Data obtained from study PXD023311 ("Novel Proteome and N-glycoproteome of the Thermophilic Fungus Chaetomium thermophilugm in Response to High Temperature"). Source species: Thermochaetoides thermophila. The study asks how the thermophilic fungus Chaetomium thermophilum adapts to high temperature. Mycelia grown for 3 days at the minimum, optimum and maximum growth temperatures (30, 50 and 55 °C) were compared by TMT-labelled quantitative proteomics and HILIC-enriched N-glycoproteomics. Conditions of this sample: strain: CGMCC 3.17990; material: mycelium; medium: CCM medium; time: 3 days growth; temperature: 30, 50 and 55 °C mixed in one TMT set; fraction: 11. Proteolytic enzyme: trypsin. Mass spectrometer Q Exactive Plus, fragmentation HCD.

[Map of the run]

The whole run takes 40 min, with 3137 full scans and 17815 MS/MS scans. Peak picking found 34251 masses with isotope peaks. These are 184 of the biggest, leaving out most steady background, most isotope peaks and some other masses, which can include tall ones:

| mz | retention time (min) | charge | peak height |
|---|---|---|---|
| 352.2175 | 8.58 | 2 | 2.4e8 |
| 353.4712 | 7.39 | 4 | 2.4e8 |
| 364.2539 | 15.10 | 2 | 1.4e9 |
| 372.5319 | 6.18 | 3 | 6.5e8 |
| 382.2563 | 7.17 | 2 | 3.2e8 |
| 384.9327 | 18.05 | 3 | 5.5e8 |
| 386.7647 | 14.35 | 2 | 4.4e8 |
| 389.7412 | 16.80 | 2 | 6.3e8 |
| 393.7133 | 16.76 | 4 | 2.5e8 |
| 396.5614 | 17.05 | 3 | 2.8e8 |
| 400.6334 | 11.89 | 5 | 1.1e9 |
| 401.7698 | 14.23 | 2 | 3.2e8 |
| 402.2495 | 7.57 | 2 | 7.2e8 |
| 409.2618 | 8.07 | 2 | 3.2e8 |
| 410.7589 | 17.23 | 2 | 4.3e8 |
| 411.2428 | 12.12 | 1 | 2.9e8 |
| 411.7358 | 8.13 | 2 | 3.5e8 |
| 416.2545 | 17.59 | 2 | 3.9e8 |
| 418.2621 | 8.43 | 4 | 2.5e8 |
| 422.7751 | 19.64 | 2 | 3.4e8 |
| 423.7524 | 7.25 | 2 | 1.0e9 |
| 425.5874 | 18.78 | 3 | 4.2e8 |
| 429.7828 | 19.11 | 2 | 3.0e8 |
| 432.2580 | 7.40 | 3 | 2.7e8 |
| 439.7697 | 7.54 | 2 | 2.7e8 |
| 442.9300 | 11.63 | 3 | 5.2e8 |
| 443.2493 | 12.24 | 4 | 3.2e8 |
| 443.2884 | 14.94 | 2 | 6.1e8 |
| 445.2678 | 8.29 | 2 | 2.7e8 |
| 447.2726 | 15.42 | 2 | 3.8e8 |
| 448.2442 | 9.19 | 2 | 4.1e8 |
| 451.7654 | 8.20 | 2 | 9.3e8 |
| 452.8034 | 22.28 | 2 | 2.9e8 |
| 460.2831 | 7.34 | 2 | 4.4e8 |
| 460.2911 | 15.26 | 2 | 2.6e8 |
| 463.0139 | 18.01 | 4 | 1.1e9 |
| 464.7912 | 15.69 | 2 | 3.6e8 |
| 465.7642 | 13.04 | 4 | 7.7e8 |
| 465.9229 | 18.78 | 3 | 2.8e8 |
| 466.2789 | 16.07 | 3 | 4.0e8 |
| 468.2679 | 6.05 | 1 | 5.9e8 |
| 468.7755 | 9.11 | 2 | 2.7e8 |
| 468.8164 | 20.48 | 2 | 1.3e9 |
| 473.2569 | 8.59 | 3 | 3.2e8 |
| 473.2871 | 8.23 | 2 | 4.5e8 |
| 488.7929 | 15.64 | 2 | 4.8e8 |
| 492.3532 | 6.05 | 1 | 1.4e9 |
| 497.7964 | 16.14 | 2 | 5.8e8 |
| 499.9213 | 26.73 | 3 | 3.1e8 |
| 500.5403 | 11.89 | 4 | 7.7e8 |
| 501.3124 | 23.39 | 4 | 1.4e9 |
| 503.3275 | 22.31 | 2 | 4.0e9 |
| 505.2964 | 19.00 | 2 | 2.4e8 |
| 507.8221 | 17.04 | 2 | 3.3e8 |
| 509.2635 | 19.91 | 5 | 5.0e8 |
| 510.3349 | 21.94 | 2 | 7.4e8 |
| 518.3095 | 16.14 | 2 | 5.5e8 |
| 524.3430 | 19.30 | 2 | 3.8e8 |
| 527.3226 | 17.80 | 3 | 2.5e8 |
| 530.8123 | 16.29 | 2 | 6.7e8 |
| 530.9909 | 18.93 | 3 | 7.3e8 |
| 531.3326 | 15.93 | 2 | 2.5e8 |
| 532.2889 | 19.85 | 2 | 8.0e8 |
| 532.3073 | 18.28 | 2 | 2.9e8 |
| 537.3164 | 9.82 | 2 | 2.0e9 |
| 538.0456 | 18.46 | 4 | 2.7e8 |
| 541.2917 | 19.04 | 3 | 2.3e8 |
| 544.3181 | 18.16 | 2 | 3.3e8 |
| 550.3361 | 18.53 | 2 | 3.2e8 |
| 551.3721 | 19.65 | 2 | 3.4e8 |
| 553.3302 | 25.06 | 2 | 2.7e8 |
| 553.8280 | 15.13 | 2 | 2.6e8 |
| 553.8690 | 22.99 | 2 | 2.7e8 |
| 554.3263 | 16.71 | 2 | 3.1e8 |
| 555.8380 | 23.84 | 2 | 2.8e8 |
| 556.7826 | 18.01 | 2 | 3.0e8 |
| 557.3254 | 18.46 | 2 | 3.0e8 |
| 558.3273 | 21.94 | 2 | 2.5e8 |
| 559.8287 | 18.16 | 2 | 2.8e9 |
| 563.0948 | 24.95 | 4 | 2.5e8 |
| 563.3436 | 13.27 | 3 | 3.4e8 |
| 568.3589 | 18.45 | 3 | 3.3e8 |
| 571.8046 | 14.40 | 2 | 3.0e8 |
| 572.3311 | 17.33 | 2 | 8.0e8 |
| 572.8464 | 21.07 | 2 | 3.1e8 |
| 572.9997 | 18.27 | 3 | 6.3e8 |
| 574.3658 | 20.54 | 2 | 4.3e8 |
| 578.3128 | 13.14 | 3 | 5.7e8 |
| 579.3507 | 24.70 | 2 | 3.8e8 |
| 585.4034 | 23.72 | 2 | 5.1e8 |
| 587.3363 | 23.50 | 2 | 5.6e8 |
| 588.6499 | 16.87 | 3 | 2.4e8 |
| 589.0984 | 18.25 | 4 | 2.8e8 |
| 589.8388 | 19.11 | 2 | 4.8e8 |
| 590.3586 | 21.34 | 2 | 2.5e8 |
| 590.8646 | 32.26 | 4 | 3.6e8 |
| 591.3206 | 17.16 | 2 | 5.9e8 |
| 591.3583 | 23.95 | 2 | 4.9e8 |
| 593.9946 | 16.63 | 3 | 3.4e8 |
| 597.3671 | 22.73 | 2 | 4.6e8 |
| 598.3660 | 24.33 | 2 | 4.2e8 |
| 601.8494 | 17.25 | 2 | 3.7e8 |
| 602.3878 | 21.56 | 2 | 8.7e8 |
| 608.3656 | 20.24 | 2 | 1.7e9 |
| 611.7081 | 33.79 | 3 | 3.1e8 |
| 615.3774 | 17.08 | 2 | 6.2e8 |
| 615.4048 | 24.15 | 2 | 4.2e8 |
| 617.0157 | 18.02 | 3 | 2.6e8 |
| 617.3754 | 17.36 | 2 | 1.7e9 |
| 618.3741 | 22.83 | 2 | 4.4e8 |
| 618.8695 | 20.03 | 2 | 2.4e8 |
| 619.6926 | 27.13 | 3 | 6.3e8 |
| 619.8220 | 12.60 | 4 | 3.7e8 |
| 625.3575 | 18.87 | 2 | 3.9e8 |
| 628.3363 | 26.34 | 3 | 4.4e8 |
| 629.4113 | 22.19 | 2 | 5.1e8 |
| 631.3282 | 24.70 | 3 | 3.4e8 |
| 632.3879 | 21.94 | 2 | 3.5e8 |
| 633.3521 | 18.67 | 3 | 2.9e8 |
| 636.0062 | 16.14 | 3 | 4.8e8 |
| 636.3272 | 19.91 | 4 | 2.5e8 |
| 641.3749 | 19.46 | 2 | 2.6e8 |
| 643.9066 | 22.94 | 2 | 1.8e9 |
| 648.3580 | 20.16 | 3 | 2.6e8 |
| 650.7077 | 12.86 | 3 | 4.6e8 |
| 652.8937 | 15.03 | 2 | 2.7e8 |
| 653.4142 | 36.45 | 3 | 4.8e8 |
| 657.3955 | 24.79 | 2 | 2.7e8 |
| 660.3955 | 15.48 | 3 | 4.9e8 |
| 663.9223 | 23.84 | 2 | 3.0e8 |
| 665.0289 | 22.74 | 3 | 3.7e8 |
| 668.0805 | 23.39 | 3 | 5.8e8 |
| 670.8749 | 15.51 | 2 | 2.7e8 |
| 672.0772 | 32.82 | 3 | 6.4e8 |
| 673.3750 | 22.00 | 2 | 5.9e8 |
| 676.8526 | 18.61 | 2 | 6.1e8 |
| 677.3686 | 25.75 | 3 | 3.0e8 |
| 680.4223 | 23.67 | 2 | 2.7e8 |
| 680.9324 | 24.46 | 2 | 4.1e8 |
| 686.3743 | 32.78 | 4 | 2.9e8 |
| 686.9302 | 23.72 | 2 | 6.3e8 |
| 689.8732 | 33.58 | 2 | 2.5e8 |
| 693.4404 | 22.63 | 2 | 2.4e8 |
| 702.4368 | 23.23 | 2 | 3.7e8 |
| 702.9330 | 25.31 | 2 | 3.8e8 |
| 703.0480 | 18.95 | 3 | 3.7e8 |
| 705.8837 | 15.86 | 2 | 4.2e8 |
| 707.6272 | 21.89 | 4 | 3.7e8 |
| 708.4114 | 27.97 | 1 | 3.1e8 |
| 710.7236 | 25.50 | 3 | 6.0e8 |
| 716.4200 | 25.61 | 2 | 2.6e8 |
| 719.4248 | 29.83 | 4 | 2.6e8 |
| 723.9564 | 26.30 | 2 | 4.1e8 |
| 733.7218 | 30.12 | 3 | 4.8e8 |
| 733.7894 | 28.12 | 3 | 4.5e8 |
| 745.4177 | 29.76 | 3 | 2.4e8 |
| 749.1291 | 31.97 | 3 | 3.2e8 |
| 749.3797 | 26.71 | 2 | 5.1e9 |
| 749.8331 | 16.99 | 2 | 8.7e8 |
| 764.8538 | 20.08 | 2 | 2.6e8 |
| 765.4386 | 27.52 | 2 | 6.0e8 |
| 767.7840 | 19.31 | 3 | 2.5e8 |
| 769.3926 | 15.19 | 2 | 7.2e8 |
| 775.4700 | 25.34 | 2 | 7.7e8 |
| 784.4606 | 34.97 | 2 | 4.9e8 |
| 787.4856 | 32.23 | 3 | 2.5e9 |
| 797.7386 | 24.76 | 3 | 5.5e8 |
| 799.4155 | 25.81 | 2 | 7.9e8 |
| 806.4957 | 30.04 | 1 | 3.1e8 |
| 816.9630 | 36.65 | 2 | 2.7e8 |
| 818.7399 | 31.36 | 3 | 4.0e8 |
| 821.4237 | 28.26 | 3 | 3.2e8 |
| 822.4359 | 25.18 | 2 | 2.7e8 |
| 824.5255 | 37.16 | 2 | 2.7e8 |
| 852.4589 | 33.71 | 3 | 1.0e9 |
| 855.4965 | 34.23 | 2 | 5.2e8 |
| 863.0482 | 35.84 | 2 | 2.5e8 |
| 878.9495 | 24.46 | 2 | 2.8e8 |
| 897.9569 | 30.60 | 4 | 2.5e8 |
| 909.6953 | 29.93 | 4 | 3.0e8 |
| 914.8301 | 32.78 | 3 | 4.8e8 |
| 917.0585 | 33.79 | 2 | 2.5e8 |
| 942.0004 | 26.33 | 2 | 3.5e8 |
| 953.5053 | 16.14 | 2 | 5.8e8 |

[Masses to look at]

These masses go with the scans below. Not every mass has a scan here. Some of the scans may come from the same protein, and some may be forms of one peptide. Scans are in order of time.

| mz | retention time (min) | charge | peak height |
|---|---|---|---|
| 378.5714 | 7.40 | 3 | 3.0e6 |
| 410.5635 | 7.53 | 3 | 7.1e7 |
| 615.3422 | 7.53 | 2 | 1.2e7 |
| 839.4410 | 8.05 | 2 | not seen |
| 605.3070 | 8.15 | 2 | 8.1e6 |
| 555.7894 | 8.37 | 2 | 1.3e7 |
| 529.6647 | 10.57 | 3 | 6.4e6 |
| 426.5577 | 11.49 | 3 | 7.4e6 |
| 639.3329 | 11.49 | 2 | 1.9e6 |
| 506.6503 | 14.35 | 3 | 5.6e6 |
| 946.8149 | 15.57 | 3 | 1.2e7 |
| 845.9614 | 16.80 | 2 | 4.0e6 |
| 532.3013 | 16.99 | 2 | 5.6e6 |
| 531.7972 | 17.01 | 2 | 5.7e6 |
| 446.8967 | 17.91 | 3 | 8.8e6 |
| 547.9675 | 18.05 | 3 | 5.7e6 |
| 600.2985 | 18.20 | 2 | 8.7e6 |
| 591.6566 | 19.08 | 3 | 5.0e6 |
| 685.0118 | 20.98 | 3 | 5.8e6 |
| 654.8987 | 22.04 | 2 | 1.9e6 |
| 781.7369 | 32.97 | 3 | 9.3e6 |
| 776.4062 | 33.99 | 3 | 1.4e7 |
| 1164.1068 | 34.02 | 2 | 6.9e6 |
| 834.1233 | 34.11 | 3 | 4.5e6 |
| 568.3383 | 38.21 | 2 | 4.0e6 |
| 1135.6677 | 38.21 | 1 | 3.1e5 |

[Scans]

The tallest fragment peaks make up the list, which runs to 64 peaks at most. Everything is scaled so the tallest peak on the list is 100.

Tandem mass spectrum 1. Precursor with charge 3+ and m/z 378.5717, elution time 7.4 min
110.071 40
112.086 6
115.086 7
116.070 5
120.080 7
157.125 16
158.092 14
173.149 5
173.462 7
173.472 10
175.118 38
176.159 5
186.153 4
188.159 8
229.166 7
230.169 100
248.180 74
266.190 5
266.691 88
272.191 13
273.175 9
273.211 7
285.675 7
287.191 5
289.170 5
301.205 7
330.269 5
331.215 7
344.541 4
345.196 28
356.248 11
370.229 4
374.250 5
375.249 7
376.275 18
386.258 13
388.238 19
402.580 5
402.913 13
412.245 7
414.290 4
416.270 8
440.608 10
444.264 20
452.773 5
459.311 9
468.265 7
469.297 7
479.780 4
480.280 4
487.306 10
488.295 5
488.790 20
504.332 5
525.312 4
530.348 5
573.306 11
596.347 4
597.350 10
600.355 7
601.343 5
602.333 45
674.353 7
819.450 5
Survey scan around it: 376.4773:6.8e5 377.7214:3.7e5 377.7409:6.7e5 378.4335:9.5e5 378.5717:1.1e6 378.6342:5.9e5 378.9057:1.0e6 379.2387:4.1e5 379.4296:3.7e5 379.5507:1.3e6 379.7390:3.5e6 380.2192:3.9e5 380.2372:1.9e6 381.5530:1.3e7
Assigned peaks: -
First choice: no reliable match

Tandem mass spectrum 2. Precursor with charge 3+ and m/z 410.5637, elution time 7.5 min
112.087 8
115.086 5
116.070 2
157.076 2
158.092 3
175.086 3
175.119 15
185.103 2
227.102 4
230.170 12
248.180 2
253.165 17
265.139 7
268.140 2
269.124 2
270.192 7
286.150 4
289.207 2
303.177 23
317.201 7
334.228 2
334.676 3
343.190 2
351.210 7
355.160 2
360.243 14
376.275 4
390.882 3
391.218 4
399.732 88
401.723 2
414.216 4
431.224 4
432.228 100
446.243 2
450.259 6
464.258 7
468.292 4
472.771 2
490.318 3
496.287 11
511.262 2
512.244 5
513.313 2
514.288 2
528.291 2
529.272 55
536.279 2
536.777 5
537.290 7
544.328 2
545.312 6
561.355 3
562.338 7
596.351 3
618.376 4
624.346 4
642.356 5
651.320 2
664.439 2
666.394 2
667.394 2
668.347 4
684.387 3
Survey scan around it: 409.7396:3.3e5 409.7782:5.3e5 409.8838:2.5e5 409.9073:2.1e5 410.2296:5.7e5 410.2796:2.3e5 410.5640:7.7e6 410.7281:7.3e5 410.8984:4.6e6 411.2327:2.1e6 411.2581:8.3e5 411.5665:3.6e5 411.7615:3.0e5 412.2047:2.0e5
Assigned peaks: Imm-R-NH3 112.087; y1-NH3 158.092; y1 175.119; internal PE 227.102; intact tag 230.170; y4++ 265.139; internal LR 270.192; y2-NH3 286.150; a1 289.207; y2 303.177; b1 317.201; y5-NH3++ 334.676; y5++ 343.190; b4++ 351.210; internal PEQ 355.160; b5++ 399.732; b2-H2O 414.216; b2 432.228; b6++ 464.258; internal LRPE 496.287; y4-H2O 511.262; y4-NH3 512.244; b7++ 528.291; y4 529.272; b3 545.312; y5-NH3 668.347; b4-NH3 684.387
First choice: [TMT6plex]-SDLRPEQR
ID confidence: 99%

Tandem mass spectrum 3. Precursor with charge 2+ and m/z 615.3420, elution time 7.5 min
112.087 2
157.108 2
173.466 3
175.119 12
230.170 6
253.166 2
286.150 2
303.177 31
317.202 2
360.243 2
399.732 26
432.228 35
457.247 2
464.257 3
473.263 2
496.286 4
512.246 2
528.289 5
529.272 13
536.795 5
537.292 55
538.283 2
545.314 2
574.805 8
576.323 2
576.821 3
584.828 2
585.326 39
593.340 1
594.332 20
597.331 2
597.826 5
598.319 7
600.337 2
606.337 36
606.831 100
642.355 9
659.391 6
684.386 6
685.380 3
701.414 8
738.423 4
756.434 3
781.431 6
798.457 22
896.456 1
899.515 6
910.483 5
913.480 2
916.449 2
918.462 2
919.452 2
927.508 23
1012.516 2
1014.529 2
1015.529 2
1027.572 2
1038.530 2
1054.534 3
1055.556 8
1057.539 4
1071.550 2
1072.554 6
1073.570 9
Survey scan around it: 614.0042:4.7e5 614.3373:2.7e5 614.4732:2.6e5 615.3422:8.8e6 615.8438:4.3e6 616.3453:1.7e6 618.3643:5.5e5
Same neutral mass as scan 2, at another charge and at about the same time. The peaks in common include that scan's b2, b3, b5++, b6++, b7++, y1, y2 and y4.
Assigned peaks: Imm-R-NH3 112.087; y1-H2O 157.108; y1 175.119; intact tag 230.170; y2-NH3 286.150; y2 303.177; b1 317.202; b5++ 399.732; b2 432.228; y7++ 457.247; b6++ 464.257; internal LRPE 496.286; y4-NH3 512.246; b7++ 528.289; y4 529.272; b3 545.314; precursor-H2O++ 606.337; precursor-NH3++ 606.831; b4-NH3 684.386; y5 685.380; b4 701.414; b5-NH3 781.431; b5 798.457; y7-NH3 896.456; a6 899.515; b6-NH3 910.483; y7 913.480; b6 927.508; a7 1027.572; b7-NH3 1038.530; b7 1055.556
First choice: [TMT6plex]-SDLRPEQR
ID confidence: 99%

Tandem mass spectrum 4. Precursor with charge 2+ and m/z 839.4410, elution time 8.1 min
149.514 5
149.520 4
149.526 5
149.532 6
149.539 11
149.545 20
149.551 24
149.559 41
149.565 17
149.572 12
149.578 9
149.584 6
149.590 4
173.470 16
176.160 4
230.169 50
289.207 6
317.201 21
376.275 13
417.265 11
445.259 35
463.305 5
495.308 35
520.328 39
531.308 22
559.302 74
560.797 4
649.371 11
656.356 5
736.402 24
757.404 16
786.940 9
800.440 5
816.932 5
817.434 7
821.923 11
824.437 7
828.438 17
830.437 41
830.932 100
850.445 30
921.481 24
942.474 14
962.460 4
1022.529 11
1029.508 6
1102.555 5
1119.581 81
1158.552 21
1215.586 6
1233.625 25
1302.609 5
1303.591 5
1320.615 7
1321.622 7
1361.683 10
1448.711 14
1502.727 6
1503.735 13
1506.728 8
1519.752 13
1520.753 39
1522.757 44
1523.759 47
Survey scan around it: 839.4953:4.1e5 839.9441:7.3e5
Assigned peaks: intact tag 230.169; a1 289.207; b1 317.201; y1 376.275; a2 417.265; b2 445.259; y2 463.305; y3 520.328; a3 531.308; b3 559.302; y4 649.371; b4 656.356; y5 736.402; b5 757.404; a6 800.440; b6 828.438; precursor-H2O++ 830.437; precursor-NH3++ 830.932; y6 850.445; y7 921.481; b7 942.474; y8 1022.529; b8 1029.508; y9-NH3 1102.555; y9 1119.581; b9 1158.552; b10 1215.586; y10 1233.625; b11 1302.609; y11 1361.683
First choice: [TMT6plex]-SQNPTANSEGSK[TMT6plex]
ID confidence: 99%

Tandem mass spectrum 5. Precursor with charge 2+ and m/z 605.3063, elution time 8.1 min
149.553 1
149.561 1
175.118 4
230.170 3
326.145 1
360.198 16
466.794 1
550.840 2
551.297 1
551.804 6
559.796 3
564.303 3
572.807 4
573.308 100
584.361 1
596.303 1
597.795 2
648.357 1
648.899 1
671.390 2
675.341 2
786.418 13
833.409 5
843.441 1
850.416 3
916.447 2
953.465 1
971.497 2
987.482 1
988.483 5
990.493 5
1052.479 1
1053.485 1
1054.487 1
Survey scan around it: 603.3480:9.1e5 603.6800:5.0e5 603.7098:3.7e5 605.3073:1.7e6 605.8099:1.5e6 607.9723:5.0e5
Assigned peaks: y1 175.118; intact tag 230.170; y3 360.198; precursor-CH4SO++ 573.308; b4-CH4SO 584.361; precursor-H2O++ 596.303; b4 648.357; b5-CH4SO 671.390; y6 675.341; b6-CH4SO 786.418; y8 833.409; b7-CH4SO 843.441; b6 850.416; b8-CH4SO 971.497
First choice: [TMT6plex]-M[Oxidation]GTLSDGQR
ID confidence: 99%

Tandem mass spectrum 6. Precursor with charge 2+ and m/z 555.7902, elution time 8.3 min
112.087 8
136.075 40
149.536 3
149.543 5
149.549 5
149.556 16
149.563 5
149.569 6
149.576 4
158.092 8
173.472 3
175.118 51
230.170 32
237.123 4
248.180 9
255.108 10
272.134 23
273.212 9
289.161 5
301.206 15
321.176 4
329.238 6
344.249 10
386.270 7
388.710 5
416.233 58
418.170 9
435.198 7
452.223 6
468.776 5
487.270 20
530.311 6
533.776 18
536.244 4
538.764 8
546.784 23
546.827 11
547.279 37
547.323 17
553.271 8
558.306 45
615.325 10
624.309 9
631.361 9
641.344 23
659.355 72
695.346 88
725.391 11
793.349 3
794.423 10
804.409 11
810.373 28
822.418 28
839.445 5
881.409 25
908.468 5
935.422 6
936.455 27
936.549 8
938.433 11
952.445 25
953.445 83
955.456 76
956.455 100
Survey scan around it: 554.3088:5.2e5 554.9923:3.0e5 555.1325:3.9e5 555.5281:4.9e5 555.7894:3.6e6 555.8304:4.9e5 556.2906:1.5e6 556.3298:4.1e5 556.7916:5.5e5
Assigned peaks: Imm-R-NH3 112.087; Imm-Y 136.075; y1-NH3 158.092; y1 175.118; intact tag 230.170; y2-NH3 272.134; a1 273.212; y2 289.161; b1 301.206; b2 416.233; y3-NH3 435.198; y3 452.223; b3 487.270; a4 530.311; y4-NH3 536.244; precursor-H2O++ 546.784; precursor-NH3++ 547.279; y4 553.271; b4 558.306; y5 624.309; a5 631.361; b5-H2O 641.344; b5 659.355; y6 695.346; y7-NH3 793.349; a6 794.423; b6-H2O 804.409; y7 810.373; b6 822.418; a7 908.468; b7 936.455
First choice: [TMT6plex]-ADAATYNR
ID confidence: 99%

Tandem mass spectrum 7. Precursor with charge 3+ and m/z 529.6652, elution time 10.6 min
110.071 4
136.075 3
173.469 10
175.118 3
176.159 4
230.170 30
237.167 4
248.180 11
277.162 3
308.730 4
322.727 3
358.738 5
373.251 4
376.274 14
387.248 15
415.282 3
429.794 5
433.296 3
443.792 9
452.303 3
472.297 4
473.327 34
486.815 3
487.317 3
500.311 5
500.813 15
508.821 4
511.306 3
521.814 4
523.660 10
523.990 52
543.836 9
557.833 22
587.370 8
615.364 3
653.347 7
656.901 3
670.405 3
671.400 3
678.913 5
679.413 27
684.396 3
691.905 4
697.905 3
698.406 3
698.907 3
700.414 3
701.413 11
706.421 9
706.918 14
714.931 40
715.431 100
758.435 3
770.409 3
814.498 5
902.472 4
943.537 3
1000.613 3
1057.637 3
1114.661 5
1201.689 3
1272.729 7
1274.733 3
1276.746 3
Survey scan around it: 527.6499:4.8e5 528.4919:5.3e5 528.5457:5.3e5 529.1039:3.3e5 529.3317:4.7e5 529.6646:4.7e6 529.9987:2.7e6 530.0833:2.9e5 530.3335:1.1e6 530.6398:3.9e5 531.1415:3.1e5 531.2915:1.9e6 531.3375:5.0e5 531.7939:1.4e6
Assigned peaks: intact tag 230.170; y2++ 237.167; y1 376.274; b2++ 387.248; b3++ 443.792; y2 473.327; b4++ 500.813; precursor-H2O+++ 523.660; precursor-NH3+++ 523.990; b5++ 557.833; y3 587.370; y4 701.413; y5 814.498; b4 1000.613; b5 1114.661
First choice: [TMT6plex]-K[TMT6plex]E[Carbamidomethyl]INNPK[TMT6plex]
ID confidence: 65%
Close rivals: [TMT6plex]-K[TMT6plex]E[Carbamidomethyl]LNNPK[TMT6plex] 25%
I/L variants: identical fragment masses.

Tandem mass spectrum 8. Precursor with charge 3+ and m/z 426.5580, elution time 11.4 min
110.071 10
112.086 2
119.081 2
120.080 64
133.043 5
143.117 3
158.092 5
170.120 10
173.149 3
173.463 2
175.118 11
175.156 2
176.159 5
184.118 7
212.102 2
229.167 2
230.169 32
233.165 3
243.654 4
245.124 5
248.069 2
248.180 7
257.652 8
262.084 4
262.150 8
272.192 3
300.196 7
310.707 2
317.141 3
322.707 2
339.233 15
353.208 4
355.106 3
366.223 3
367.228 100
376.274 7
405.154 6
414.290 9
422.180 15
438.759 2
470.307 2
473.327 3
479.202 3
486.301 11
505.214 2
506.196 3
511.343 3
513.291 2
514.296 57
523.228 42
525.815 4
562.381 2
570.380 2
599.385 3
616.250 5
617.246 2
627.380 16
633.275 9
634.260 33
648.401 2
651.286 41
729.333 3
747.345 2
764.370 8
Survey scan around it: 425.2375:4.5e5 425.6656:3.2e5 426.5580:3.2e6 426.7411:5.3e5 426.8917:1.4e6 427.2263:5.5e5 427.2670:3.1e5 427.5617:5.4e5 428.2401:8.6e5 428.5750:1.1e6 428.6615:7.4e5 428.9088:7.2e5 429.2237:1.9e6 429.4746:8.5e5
Assigned peaks: Imm-H 110.071; Imm-R-NH3 112.086; Imm-F 120.080; Imm-C(cam) 133.043; y1-NH3 158.092; y1 175.118; b1++ 184.118; intact tag 230.169; y2-NH3 245.124; internal C[Carbamidomethyl]S 248.069; b2++ 257.652; internal TC[Carbamidomethyl] 262.084; y2 262.150; y5-H2O++ 317.141; a1 339.233; b1 367.228; y3-NH3 405.154; y3 422.180; a2 486.301; y4-H2O 505.214; y4-NH3 506.196; b2 514.296; y4 523.228; a3 599.385; b3 627.380; y5-H2O 633.275; y5-NH3 634.260; y5 651.286; y6-NH3 747.345; y6 764.370
First choice: [TMT6plex]-HFLQTC[Carbamidomethyl]SR
ID confidence: 99%

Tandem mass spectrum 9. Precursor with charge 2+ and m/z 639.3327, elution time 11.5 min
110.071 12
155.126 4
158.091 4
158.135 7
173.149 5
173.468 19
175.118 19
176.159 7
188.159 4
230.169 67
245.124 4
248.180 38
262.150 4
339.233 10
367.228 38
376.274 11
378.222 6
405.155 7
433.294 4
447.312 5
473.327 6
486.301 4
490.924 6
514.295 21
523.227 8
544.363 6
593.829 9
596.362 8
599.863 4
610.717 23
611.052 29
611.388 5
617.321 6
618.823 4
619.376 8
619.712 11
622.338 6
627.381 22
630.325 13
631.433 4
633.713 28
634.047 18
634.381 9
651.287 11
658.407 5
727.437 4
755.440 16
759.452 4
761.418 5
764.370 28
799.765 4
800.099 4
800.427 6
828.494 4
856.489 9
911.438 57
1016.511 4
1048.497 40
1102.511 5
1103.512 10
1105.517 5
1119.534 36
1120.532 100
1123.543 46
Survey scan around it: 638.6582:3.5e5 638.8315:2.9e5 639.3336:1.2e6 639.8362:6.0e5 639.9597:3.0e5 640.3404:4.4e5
Same neutral mass as scan 8, in a different charge state and at about the same time. The peaks in common include that scan's b1, b2, b3, y1, y2, y4, y5 and y6.
Assigned peaks: Imm-H 110.071; y1-NH3 158.091; y1 175.118; intact tag 230.169; y2-NH3 245.124; y2 262.150; a1 339.233; b1 367.228; b4++ 378.222; y3-NH3 405.155; a2 486.301; b2 514.295; y4 523.227; b3 627.381; precursor-H2O++ 630.325; y5 651.287; b4 755.440; y6 764.370; a5 828.494; b5 856.489; y7 911.438; b6 1016.511
First choice: [TMT6plex]-HFLQTC[Carbamidomethyl]SR
ID confidence: 99%

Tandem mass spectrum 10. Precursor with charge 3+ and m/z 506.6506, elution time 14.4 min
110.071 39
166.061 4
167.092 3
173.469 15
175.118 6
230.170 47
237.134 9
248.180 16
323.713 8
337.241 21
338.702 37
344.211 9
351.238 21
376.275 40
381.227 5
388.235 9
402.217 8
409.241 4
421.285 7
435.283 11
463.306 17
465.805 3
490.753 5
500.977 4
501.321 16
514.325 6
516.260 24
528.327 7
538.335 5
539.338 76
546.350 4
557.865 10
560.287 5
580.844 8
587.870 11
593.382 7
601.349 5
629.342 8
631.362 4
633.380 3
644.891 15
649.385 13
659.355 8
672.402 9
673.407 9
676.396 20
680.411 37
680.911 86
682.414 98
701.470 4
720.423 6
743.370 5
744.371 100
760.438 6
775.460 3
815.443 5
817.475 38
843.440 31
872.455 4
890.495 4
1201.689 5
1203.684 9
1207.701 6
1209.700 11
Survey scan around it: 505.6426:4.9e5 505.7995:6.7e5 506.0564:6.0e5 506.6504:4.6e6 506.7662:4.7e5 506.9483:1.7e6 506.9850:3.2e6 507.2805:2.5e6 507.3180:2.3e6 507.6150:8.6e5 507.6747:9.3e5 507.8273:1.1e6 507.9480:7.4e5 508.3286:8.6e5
Assigned peaks: intact tag 230.170; b1 344.211; b2++ 351.238; y1 376.275; y5++ 409.241; b4++ 435.283; y2 463.306; precursor-NH3+++ 500.977; b5++ 528.327; y6++ 587.870; y3 649.385; b2 701.470; y4 720.423; y5 817.475
First choice: [TMT6plex]-NK[TMT6plex]PAWSK[TMT6plex]
ID confidence: 99%
Another precursor seems to contribute: [TMT6plex]-GDNIDVHYK[TMT6plex] (3+), giving b2 402.217; b3 516.260; y2 539.338; b4 629.342; y3 676.396; b5 744.371; y4 775.460; b6 843.440; y5 890.495

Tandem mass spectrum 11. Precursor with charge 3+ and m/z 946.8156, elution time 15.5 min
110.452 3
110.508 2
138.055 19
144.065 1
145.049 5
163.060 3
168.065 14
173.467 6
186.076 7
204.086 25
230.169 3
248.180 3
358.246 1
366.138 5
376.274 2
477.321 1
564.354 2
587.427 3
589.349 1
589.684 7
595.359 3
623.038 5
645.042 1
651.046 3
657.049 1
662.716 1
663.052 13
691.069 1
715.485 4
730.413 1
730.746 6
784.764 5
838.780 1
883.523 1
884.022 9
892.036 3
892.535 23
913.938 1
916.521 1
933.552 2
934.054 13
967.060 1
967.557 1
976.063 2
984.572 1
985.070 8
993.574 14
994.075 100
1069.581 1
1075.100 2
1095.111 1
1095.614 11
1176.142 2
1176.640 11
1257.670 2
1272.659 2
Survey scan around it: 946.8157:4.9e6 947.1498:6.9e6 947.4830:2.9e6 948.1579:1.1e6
Assigned peaks: ox HexNAc fragment 138.055; ox HexNAc fragment 144.065; ox HexNAc-2H2O 168.065; ox HexNAc-H2O 186.076; ox HexNAc 204.086; intact tag 230.169; b2++ 358.246; ox HexHexNAc 366.138; y1 376.274; y2 477.321; y3 564.354; b1 587.427; Y0+++ 595.359; Y1+++ 663.052; b2 715.485; Y2+++ 730.746; Y3+++ 784.764; Y4+++ 838.780; Y0++ 892.535; Y1++ 994.075; y7 1069.581; Y2++ 1095.614; Y3++ 1176.640; Y4++ 1257.670
First choice: [TMT6plex]-K[TMT6plex]QPFFN[Glycan:HexNAc2Hex4]STK[TMT6plex]
ID confidence: 90%

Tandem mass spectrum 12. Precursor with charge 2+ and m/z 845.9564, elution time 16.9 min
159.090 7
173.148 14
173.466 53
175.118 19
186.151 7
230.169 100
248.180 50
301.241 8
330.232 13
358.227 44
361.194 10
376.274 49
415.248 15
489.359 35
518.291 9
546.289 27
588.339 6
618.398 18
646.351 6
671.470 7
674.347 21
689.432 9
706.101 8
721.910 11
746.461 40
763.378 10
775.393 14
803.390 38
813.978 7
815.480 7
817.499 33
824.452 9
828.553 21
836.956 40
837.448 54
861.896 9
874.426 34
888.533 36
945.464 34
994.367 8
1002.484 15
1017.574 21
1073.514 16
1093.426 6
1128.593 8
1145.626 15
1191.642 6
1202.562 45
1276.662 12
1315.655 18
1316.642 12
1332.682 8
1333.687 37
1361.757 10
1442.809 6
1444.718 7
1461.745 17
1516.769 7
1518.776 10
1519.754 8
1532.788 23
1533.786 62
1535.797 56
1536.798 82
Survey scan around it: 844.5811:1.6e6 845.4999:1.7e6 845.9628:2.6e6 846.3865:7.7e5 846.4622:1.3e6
Assigned peaks: intact tag 230.169; a1 330.232; b1 358.227; y1 376.274; b2 415.248; y2 489.359; a3 518.291; b3 546.289; y3 618.398; a4 646.351; b4 674.347; y4 689.432; y5 746.461; a5 775.393; b5 803.390; y6 817.499; precursor-H2O++ 836.956; precursor-NH3++ 837.448; b6 874.426; y7 888.533; b7 945.464; b8 1002.484; y8 1017.574; b9 1073.514; y9-NH3 1128.593; y9 1145.626; b10 1202.562; y10 1276.662; b11 1315.655; y11 1333.687
First choice: [TMT6plex]-QGMQEAAGAELK[TMT6plex]
ID confidence: 90%

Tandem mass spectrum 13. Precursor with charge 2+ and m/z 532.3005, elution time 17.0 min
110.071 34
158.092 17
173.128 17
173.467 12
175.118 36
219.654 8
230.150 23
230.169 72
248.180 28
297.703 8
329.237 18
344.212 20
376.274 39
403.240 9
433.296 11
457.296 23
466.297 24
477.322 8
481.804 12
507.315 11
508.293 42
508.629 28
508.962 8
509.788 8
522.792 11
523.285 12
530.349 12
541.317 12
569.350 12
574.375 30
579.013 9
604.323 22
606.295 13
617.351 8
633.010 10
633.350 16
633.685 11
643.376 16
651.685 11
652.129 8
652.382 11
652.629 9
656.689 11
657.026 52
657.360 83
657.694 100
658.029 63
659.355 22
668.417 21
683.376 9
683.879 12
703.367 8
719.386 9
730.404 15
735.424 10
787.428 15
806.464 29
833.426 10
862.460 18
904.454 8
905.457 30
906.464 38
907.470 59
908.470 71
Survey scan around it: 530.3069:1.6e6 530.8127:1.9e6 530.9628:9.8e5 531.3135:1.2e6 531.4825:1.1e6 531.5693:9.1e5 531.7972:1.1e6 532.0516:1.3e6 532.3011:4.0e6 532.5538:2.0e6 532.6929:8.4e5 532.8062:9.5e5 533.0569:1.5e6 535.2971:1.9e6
Assigned peaks: y1-NH3 158.092; y1 175.118; intact tag 230.169; b1 344.212; b2 457.296; precursor-H2O++ 522.792; precursor-NH3++ 523.285; y5 606.295; b3 643.376; y6 719.386; b4 730.404; b5 787.428
First choice: [TMT6plex]-NIWSGTR selected as M+1
ID confidence: 90%

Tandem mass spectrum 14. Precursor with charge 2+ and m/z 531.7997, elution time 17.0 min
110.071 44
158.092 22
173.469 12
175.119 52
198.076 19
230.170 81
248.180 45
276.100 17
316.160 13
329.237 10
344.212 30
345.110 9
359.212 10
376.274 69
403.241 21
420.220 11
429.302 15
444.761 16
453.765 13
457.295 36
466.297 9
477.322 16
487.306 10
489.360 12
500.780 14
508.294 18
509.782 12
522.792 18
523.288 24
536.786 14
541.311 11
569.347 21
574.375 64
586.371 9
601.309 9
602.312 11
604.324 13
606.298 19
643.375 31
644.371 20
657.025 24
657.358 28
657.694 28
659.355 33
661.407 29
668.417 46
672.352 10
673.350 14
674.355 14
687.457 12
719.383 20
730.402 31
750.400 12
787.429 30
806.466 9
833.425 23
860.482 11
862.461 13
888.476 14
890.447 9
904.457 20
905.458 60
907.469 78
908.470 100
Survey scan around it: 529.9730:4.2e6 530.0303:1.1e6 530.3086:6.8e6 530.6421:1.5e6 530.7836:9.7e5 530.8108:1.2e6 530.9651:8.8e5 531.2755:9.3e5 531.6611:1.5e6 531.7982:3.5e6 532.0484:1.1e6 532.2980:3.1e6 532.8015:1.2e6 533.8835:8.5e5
Assigned peaks: y1-NH3 158.092; y1 175.119; intact tag 230.170; y3-NH3 316.160; b1 344.212; y4 420.220; a2 429.302; b2 457.295; precursor-H2O++ 522.792; precursor-NH3++ 523.288; y5 606.298; b3 643.375; y6 719.383; b4 730.402; b5 787.429; a6 860.482; b6 888.476
First choice: [TMT6plex]-NIWSGTR
ID confidence: 99%

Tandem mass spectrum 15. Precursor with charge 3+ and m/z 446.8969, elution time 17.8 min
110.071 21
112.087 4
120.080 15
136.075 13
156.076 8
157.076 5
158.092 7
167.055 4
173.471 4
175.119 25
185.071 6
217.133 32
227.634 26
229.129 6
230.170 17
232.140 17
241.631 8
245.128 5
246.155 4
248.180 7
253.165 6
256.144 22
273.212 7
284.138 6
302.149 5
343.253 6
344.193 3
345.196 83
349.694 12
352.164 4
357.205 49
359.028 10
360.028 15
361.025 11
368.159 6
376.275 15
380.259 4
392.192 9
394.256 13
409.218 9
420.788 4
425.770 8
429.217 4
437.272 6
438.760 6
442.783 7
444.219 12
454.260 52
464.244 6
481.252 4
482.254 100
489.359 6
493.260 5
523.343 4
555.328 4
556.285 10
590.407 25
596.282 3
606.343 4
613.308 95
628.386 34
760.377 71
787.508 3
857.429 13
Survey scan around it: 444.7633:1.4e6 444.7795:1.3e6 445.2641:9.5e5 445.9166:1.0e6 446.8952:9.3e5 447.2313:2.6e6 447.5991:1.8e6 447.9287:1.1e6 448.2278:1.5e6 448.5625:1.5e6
Assigned peaks: Imm-H 110.071; Imm-R-NH3 112.087; Imm-F 120.080; Imm-Y 136.075; y1-NH3 158.092; y1 175.119; internal PF-CO 217.133; y2-NH3 229.129; intact tag 230.170; b2++ 241.631; internal PF 245.128; y2 246.155; internal PFG 302.149; b1 345.196; internal FGF 352.164; internal GFY 368.159; y3-NH3 392.192; y3 409.218; y7++ 429.217; a2 454.260; b2-H2O 464.244; b2 482.254; y4 556.285; y5-NH3 596.282; y5 613.308; y6 760.377; y7 857.429
First choice: [TMT6plex]-DHPFGFYAR
ID confidence: 99%

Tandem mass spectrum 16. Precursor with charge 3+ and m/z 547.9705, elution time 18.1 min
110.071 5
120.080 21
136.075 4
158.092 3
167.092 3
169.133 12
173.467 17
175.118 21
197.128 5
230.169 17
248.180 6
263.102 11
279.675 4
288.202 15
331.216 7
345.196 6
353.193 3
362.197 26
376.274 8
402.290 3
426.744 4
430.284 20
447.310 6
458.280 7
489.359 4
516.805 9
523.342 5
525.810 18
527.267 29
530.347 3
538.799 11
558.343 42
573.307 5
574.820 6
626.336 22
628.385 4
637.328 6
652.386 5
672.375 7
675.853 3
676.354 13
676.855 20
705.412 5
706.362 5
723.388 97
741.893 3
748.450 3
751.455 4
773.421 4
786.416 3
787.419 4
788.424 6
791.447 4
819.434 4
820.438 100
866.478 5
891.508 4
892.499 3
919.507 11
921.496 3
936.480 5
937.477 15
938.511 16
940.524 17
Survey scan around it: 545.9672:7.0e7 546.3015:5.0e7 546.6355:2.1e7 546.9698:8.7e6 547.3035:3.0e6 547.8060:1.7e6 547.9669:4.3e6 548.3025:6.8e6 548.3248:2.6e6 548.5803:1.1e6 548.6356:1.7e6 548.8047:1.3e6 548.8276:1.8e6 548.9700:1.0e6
Assigned peaks: Imm-H 110.071; Imm-F 120.080; y1-NH3 158.092; internal VP-CO 169.133; y1 175.118; internal VP 197.128; intact tag 230.169; internal FD 263.102; b1 331.216; y6-H2O++ 353.193; y6++ 362.197; a2 402.290; b2 430.284; y4 527.267; a3 530.347; b3 558.343; y5 626.336; b4 705.412; y6-NH3 706.362; y6 723.388; b5 820.438; a6 891.508; b6 919.507; y8 937.477
First choice: [TMT6plex]-TVQFDVPVTNHR
ID confidence: 90%

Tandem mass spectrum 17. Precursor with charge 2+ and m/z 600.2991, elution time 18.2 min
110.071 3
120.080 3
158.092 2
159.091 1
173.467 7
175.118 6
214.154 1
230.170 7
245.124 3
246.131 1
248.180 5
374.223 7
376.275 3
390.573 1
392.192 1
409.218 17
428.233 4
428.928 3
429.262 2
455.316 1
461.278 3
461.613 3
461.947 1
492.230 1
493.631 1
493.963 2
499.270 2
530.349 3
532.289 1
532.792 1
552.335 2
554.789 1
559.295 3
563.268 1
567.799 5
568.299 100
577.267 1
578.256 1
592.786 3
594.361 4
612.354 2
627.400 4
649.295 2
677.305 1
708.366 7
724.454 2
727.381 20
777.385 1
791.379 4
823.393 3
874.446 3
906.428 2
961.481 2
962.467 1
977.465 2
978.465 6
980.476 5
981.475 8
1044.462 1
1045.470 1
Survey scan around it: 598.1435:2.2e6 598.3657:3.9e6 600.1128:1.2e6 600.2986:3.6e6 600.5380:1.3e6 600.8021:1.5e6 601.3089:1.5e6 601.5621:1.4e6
Assigned peaks: Imm-F 120.080; y1-NH3 158.092; y1 175.118; intact tag 230.170; y2-NH3 245.124; y3-NH3 392.192; y3 409.218; b2-CH4SO 428.233; b2 492.230; b3-CH4SO 499.270; b3 563.268; precursor-CH4SO++ 568.299; b4-CH4SO 612.354; y6 708.366; b5-CH4SO 727.381; b5 791.379; y7 823.393; b6-CH4SO 874.446; b7-CH4SO 961.481
First choice: [TMT6plex]-M[Oxidation]DALDFSR
ID confidence: 99%

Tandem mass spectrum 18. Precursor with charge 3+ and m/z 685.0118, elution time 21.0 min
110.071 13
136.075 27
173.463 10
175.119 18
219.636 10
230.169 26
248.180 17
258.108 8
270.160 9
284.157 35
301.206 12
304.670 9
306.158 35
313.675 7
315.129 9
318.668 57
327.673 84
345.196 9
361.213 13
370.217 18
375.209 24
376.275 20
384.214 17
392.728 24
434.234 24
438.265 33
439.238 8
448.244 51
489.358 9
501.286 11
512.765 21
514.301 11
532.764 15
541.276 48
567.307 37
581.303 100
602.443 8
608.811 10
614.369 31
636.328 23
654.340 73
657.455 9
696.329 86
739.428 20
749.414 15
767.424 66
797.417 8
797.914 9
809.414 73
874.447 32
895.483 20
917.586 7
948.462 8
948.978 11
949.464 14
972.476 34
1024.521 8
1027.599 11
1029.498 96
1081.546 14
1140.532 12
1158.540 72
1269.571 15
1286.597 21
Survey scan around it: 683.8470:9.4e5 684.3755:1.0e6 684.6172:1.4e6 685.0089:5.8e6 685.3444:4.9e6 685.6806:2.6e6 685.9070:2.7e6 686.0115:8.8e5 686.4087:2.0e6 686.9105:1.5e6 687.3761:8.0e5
Assigned peaks: Imm-H 110.071; Imm-Y 136.075; y1 175.119; b2++ 219.636; intact tag 230.169; internal QE 258.108; b3++ 284.157; b1 301.206; internal QEG 315.129; b4-H2O++ 318.668; b4++ 327.673; b5-H2O++ 375.209; b5++ 384.214; y4 434.234; b2 438.265; b6-H2O++ 439.238; b6++ 448.244; b7++ 512.765; b8-NH3++ 532.764; b8++ 541.276; b3 567.307; y5 581.303; b4-H2O 636.328; b4 654.340; y6 696.329; a5 739.428; b5-H2O 749.414; b5 767.424; y7 809.414; b6 895.483; y8 972.476; b7 1024.521; y9 1029.498; b8 1081.546; y10-H2O 1140.532; y10 1158.540; y11-NH3 1269.571; y11 1286.597
First choice: [TMT6plex]-AHESLQEGYLDFGTTR
ID confidence: 99%

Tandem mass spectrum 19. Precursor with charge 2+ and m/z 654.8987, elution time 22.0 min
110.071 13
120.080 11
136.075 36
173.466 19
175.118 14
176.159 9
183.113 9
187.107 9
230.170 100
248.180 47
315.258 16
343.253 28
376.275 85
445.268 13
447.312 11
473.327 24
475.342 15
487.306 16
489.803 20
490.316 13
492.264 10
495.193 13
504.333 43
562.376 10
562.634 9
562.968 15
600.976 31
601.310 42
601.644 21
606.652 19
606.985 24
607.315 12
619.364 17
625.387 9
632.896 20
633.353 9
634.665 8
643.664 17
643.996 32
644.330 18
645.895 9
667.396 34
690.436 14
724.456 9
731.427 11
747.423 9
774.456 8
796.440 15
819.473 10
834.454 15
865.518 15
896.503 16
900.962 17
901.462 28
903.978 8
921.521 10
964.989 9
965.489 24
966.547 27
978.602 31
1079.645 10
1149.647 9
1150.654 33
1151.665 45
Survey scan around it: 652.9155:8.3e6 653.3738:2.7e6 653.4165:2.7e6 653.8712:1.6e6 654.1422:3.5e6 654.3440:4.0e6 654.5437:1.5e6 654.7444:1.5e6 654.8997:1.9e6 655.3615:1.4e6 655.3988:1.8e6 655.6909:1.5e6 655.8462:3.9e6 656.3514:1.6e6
Assigned peaks: Imm-F 120.080; intact tag 230.170; a1 315.258; b1 343.253; y1 376.275; y2 475.342; y3 562.376; b3 619.364; precursor-H2O++ 645.895; y4 690.436; b4 747.423; y5 819.473; b5 834.454; y6 966.547
First choice: [TMT6plex]-LFEQSVK[TMT6plex]
ID confidence: 99%

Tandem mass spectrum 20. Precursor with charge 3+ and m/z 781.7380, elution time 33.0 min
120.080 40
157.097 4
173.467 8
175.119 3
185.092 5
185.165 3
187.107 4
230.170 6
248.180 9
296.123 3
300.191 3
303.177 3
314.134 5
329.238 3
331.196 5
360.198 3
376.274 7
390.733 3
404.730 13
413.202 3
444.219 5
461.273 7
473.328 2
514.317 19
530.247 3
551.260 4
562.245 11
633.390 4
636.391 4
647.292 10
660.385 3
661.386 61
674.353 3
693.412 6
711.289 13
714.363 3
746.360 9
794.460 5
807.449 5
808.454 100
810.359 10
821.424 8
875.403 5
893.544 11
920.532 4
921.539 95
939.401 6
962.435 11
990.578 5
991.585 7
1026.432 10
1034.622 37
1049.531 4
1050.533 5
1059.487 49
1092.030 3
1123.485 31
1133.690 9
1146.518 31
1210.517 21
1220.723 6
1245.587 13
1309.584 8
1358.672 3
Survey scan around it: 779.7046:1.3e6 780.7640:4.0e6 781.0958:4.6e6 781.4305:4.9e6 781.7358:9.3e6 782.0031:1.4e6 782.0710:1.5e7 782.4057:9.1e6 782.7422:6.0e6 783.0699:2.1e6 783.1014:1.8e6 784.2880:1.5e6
Assigned peaks: Imm-F 120.080; internal SP-CO 157.097; y1 175.119; internal SP 185.092; internal VS 187.107; intact tag 230.170; internal PSE-H2O 296.123; internal IVS 300.191; y3 303.177; internal PSE 314.134; b1 329.238; internal PSEV 413.202; b3 514.317; y10-CH4SO++ 530.247; y5 551.260; y10++ 562.245; a4 633.390; y6-CH4SO 647.292; b4 661.386; y6 711.289; y7-CH4SO 746.360; b5 808.454; y7 810.359; y8-CH4SO 875.403; a6 893.544; b6 921.539; y8 939.401; y9-CH4SO 962.435; y9 1026.432; b7 1034.622; y10-CH4SO 1059.487; y10 1123.485; b8 1133.690; y11-CH4SO 1146.518; y11 1210.517; b9 1220.723; y12-CH4SO 1245.587; y12 1309.584; y13-CH4SO 1358.672
First choice: [TMT6plex]-VGQFFIIVSPSEVC[Carbamidomethyl]TM[Oxidation]AGR
ID confidence: 99%

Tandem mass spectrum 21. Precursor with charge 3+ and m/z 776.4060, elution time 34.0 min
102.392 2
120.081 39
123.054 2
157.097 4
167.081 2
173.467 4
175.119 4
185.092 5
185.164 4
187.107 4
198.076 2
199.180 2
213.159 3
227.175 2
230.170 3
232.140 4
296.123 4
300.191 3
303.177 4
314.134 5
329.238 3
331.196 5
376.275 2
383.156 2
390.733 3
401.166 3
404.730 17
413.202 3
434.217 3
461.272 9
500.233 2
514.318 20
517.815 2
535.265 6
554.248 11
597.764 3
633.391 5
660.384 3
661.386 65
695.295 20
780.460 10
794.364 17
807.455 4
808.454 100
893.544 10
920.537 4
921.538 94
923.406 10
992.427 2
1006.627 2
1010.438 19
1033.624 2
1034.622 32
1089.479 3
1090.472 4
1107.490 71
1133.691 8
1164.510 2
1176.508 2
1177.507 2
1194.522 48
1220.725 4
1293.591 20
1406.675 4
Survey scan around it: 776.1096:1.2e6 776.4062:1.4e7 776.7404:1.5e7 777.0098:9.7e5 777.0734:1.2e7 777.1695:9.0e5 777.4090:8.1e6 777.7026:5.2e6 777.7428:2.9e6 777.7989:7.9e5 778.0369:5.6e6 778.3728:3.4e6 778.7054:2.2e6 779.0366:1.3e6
Against scan 20, this peptide measures about 16.00 Da lighter. Recurring here: that scan's b4, b5, b6, b7, b8, b9, y1 and y3. Moved by the same mass: scan 20's y5 to 535.265, y6 to 695.295, y7 to 794.364, y8 to 923.406, y9 to 1010.438.
Assigned peaks: Imm-F 120.081; internal SP-CO 157.097; internal SP-H2O 167.081; y1 175.119; internal SP 185.092; internal IV-CO 185.164; internal VS 187.107; internal II-CO 199.180; internal IV 213.159; internal II 227.175; intact tag 230.170; y2 232.140; internal PSE-H2O 296.123; internal IVS 300.191; y3 303.177; internal PSE 314.134; b1 329.238; internal SPSE 401.166; internal PSEV 413.202; y4 434.217; b3 514.318; y5 535.265; y10++ 554.248; y11++ 597.764; a4 633.391; b4 661.386; y6 695.295; a5 780.460; y7 794.364; b5 808.454; a6 893.544; b6 921.538; y8 923.406; y9-H2O 992.427; a7 1006.627; y9 1010.438; b7 1034.622; y10-H2O 1089.479; y10-NH3 1090.472; y10 1107.490; b8 1133.691; y11-H2O 1176.508; y11-H2O isotope 1177.507; y11 1194.522; b9 1220.725; y12 1293.591; y13 1406.675
First choice: [TMT6plex]-VGQFFIIVSPSEVC[Carbamidomethyl]TMAGR
ID confidence: 99%

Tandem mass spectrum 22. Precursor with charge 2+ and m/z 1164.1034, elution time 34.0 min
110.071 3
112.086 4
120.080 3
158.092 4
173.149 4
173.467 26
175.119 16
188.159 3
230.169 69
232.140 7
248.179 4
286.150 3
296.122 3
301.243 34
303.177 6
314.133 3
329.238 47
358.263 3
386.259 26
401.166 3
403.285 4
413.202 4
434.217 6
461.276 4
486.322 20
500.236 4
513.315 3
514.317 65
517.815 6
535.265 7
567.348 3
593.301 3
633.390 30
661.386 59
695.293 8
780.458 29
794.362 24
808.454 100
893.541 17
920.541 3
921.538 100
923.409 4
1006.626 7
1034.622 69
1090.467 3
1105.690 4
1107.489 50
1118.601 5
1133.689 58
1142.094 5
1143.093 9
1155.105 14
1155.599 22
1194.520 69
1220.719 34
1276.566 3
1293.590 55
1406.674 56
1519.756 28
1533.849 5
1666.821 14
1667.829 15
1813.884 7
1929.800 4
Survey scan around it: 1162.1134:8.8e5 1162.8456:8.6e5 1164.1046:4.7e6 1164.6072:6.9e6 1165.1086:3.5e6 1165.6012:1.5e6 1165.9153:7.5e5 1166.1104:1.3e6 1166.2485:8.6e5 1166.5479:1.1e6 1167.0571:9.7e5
Same neutral mass as scan 21, at another charge and at about the same time. Shared peaks include scan 21's y5, y6, y7, y8, y10, y11, y12 and y13.
Assigned peaks: Imm-R-NH3 112.086; Imm-F 120.080; y1-NH3 158.092; y1 175.119; intact tag 230.169; y2 232.140; y3-NH3 286.150; internal PSE-H2O 296.122; a1 301.243; y3 303.177; internal PSE 314.133; b1 329.238; a2 358.263; b2 386.259; internal SPSE 401.166; internal PSEV 413.202; y4 434.217; a3 486.322; b3 514.317; y5 535.265; a4 633.390; b4 661.386; y6 695.293; a5 780.458; y7 794.362; b5 808.454; a6 893.541; b6 921.538; y8 923.409; a7 1006.626; b7 1034.622; y10-NH3 1090.467; a8 1105.690; y10 1107.489; b8 1133.689; precursor-H2O++ 1155.105; precursor-NH3++ 1155.599; y11 1194.520; b9 1220.719; y12-NH3 1276.566; y12 1293.590; y13 1406.674; y14 1519.756; b12 1533.849; y15 1666.821; y15 isotope 1667.829; y16 1813.884
First choice: [TMT6plex]-VGQFFIIVSPSEVC[Carbamidomethyl]TMAGR
ID confidence: 99%

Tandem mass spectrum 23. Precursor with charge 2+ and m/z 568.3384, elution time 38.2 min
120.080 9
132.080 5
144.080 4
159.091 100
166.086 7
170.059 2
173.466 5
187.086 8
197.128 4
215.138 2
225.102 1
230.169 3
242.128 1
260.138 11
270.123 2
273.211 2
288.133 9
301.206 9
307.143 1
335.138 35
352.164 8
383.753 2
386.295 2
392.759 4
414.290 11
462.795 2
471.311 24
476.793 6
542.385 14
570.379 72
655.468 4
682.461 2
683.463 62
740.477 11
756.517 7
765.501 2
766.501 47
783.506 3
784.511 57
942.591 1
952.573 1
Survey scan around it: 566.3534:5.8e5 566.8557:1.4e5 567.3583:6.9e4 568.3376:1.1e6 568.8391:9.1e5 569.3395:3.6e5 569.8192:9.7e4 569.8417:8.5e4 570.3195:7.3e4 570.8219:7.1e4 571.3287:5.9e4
Assigned peaks: Imm-F 120.080; Imm-W 159.091; y1 166.086; internal LT-H2O 197.128; internal LT 215.138; intact tag 230.169; internal TW-CO 260.138; internal TW-H2O 270.123; a1 273.211; internal TW 288.133; b1 301.206; y2 352.164; a2 386.295; b2 414.290; b3 471.311; a4 542.385; b4 570.379; a5 655.468; b5 683.463; a6 756.517; b6-H2O 766.501; b6 784.511; b7-H2O 952.573
First choice: [TMT6plex]-AIGVLTWF
ID confidence: 99%

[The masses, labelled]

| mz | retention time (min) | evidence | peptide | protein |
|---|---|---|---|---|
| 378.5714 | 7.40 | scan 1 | unknown | - |
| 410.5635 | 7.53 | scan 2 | [TMT6plex]-SDLRPEQR | Putative GTP-binding protein (G0S7G1) |
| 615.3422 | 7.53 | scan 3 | [TMT6plex]-SDLRPEQR | Putative GTP-binding protein (G0S7G1) |
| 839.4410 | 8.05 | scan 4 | [TMT6plex]-SQNPTANSEGSK[TMT6plex] | Putative GTP-binding protein (G0S7G1) |
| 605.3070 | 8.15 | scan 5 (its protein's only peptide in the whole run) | [TMT6plex]-M[Oxidation]GTLSDGQR | Putative ABC transporter protein (G0SH54) (rests on one peptide) |
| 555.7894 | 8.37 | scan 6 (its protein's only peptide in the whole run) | [TMT6plex]-ADAATYNR | Integral membrane protein (G0SC61) (rests on one peptide) |
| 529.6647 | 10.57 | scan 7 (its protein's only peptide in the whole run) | [TMT6plex]-K[TMT6plex]E[Carbamidomethyl]INNPK[TMT6plex] (I or L uncertain) | Methyltransferase-like protein (G0SFV0) (rests on one peptide) |
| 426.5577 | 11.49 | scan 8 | [TMT6plex]-HFLQTC[Carbamidomethyl]SR | Alpha,alpha-trehalose phosphate synthase subunit-like protein (G0SC30) |
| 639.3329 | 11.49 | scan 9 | [TMT6plex]-HFLQTC[Carbamidomethyl]SR | Alpha,alpha-trehalose phosphate synthase subunit-like protein (G0SC30) |
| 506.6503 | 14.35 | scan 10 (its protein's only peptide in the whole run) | [TMT6plex]-NK[TMT6plex]PAWSK[TMT6plex] | tRNA-guanine(15) transglycosylase-like domain-containing protein (G0SGK7) (rests on one peptide) |
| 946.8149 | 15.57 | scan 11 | [TMT6plex]-K[TMT6plex]QPFFN[Glycan:HexNAc2Hex4]STK[TMT6plex] | Peptidase A1 domain-containing protein (G0SAA2) |
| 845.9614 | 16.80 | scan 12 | [TMT6plex]-QGMQEAAGAELK[TMT6plex] | Pre-mRNA-splicing factor SPF27 (G0SDM8) |
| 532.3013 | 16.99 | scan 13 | [TMT6plex]-NIWSGTR selected as M+1 | Peptidase A1 domain-containing protein (G0SAA2) |
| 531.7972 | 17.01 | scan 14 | [TMT6plex]-NIWSGTR | Peptidase A1 domain-containing protein (G0SAA2) |
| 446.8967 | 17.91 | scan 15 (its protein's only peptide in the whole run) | [TMT6plex]-DHPFGFYAR | SUMO-conjugating enzyme UBC9 (G0SEB3) (rests on one peptide) |
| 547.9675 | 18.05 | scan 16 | [TMT6plex]-TVQFDVPVTNHR | Alpha,alpha-trehalose phosphate synthase subunit-like protein (G0SC30) |
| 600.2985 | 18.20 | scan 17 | [TMT6plex]-M[Oxidation]DALDFSR | Pre-mRNA-splicing factor SPF27 (G0SDM8) |
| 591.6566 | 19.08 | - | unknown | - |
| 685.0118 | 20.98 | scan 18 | [TMT6plex]-AHESLQEGYLDFGTTR | Neutral ceramidase (G0SA72) |
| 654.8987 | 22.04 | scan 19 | [TMT6plex]-LFEQSVK[TMT6plex] | Neutral ceramidase (G0SA72) |
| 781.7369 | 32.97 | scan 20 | [TMT6plex]-VGQFFIIVSPSEVC[Carbamidomethyl]TM[Oxidation]AGR | Neutral ceramidase (G0SA72) |
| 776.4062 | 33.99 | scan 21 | [TMT6plex]-VGQFFIIVSPSEVC[Carbamidomethyl]TMAGR | Neutral ceramidase (G0SA72) |
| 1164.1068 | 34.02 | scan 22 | [TMT6plex]-VGQFFIIVSPSEVC[Carbamidomethyl]TMAGR | Neutral ceramidase (G0SA72) |
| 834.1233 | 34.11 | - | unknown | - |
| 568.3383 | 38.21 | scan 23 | [TMT6plex]-AIGVLTWF | Neutral ceramidase (G0SA72) |
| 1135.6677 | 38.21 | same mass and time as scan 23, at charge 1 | [TMT6plex]-AIGVLTWF | Neutral ceramidase (G0SA72) |

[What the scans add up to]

- Scans 2, 3 and 4: 2 peptides of Putative GTP-binding protein (CTHT_0028020, G0S7G1, Chaetomium thermophilum). These scans cover residues 167-174 and 217-228 of its 232 residues.
- Scans 8, 9 and 16: 2 peptides of Alpha,alpha-trehalose phosphate synthase subunit-like protein (CTHT_0055710, G0SC30, Chaetomium thermophilum). These scans cover residues 13-24 and 352-359 of its 905 residues.
- Scans 11, 13 and 14: 2 peptides of Peptidase A1 domain-containing protein (CTHT_0041530, G0SAA2, Chaetomium thermophilum). These scans cover residues 72-78 and 121-129 of its 511 residues.
- Scans 12 and 17: 2 peptides of Pre-mRNA-splicing factor SPF27 (CTHT_0052340, G0SDM8, Chaetomium thermophilum). These scans cover residues 81-88 and 175-186 of its 231 residues.
- Scans 18, 19, 20, 21, 22 and 23: 4 peptides of Neutral ceramidase (CTHT_0041230, G0SA72, Chaetomium thermophilum). These scans cover residues 196-211, 256-263, 288-294 and 501-519 of its 751 residues.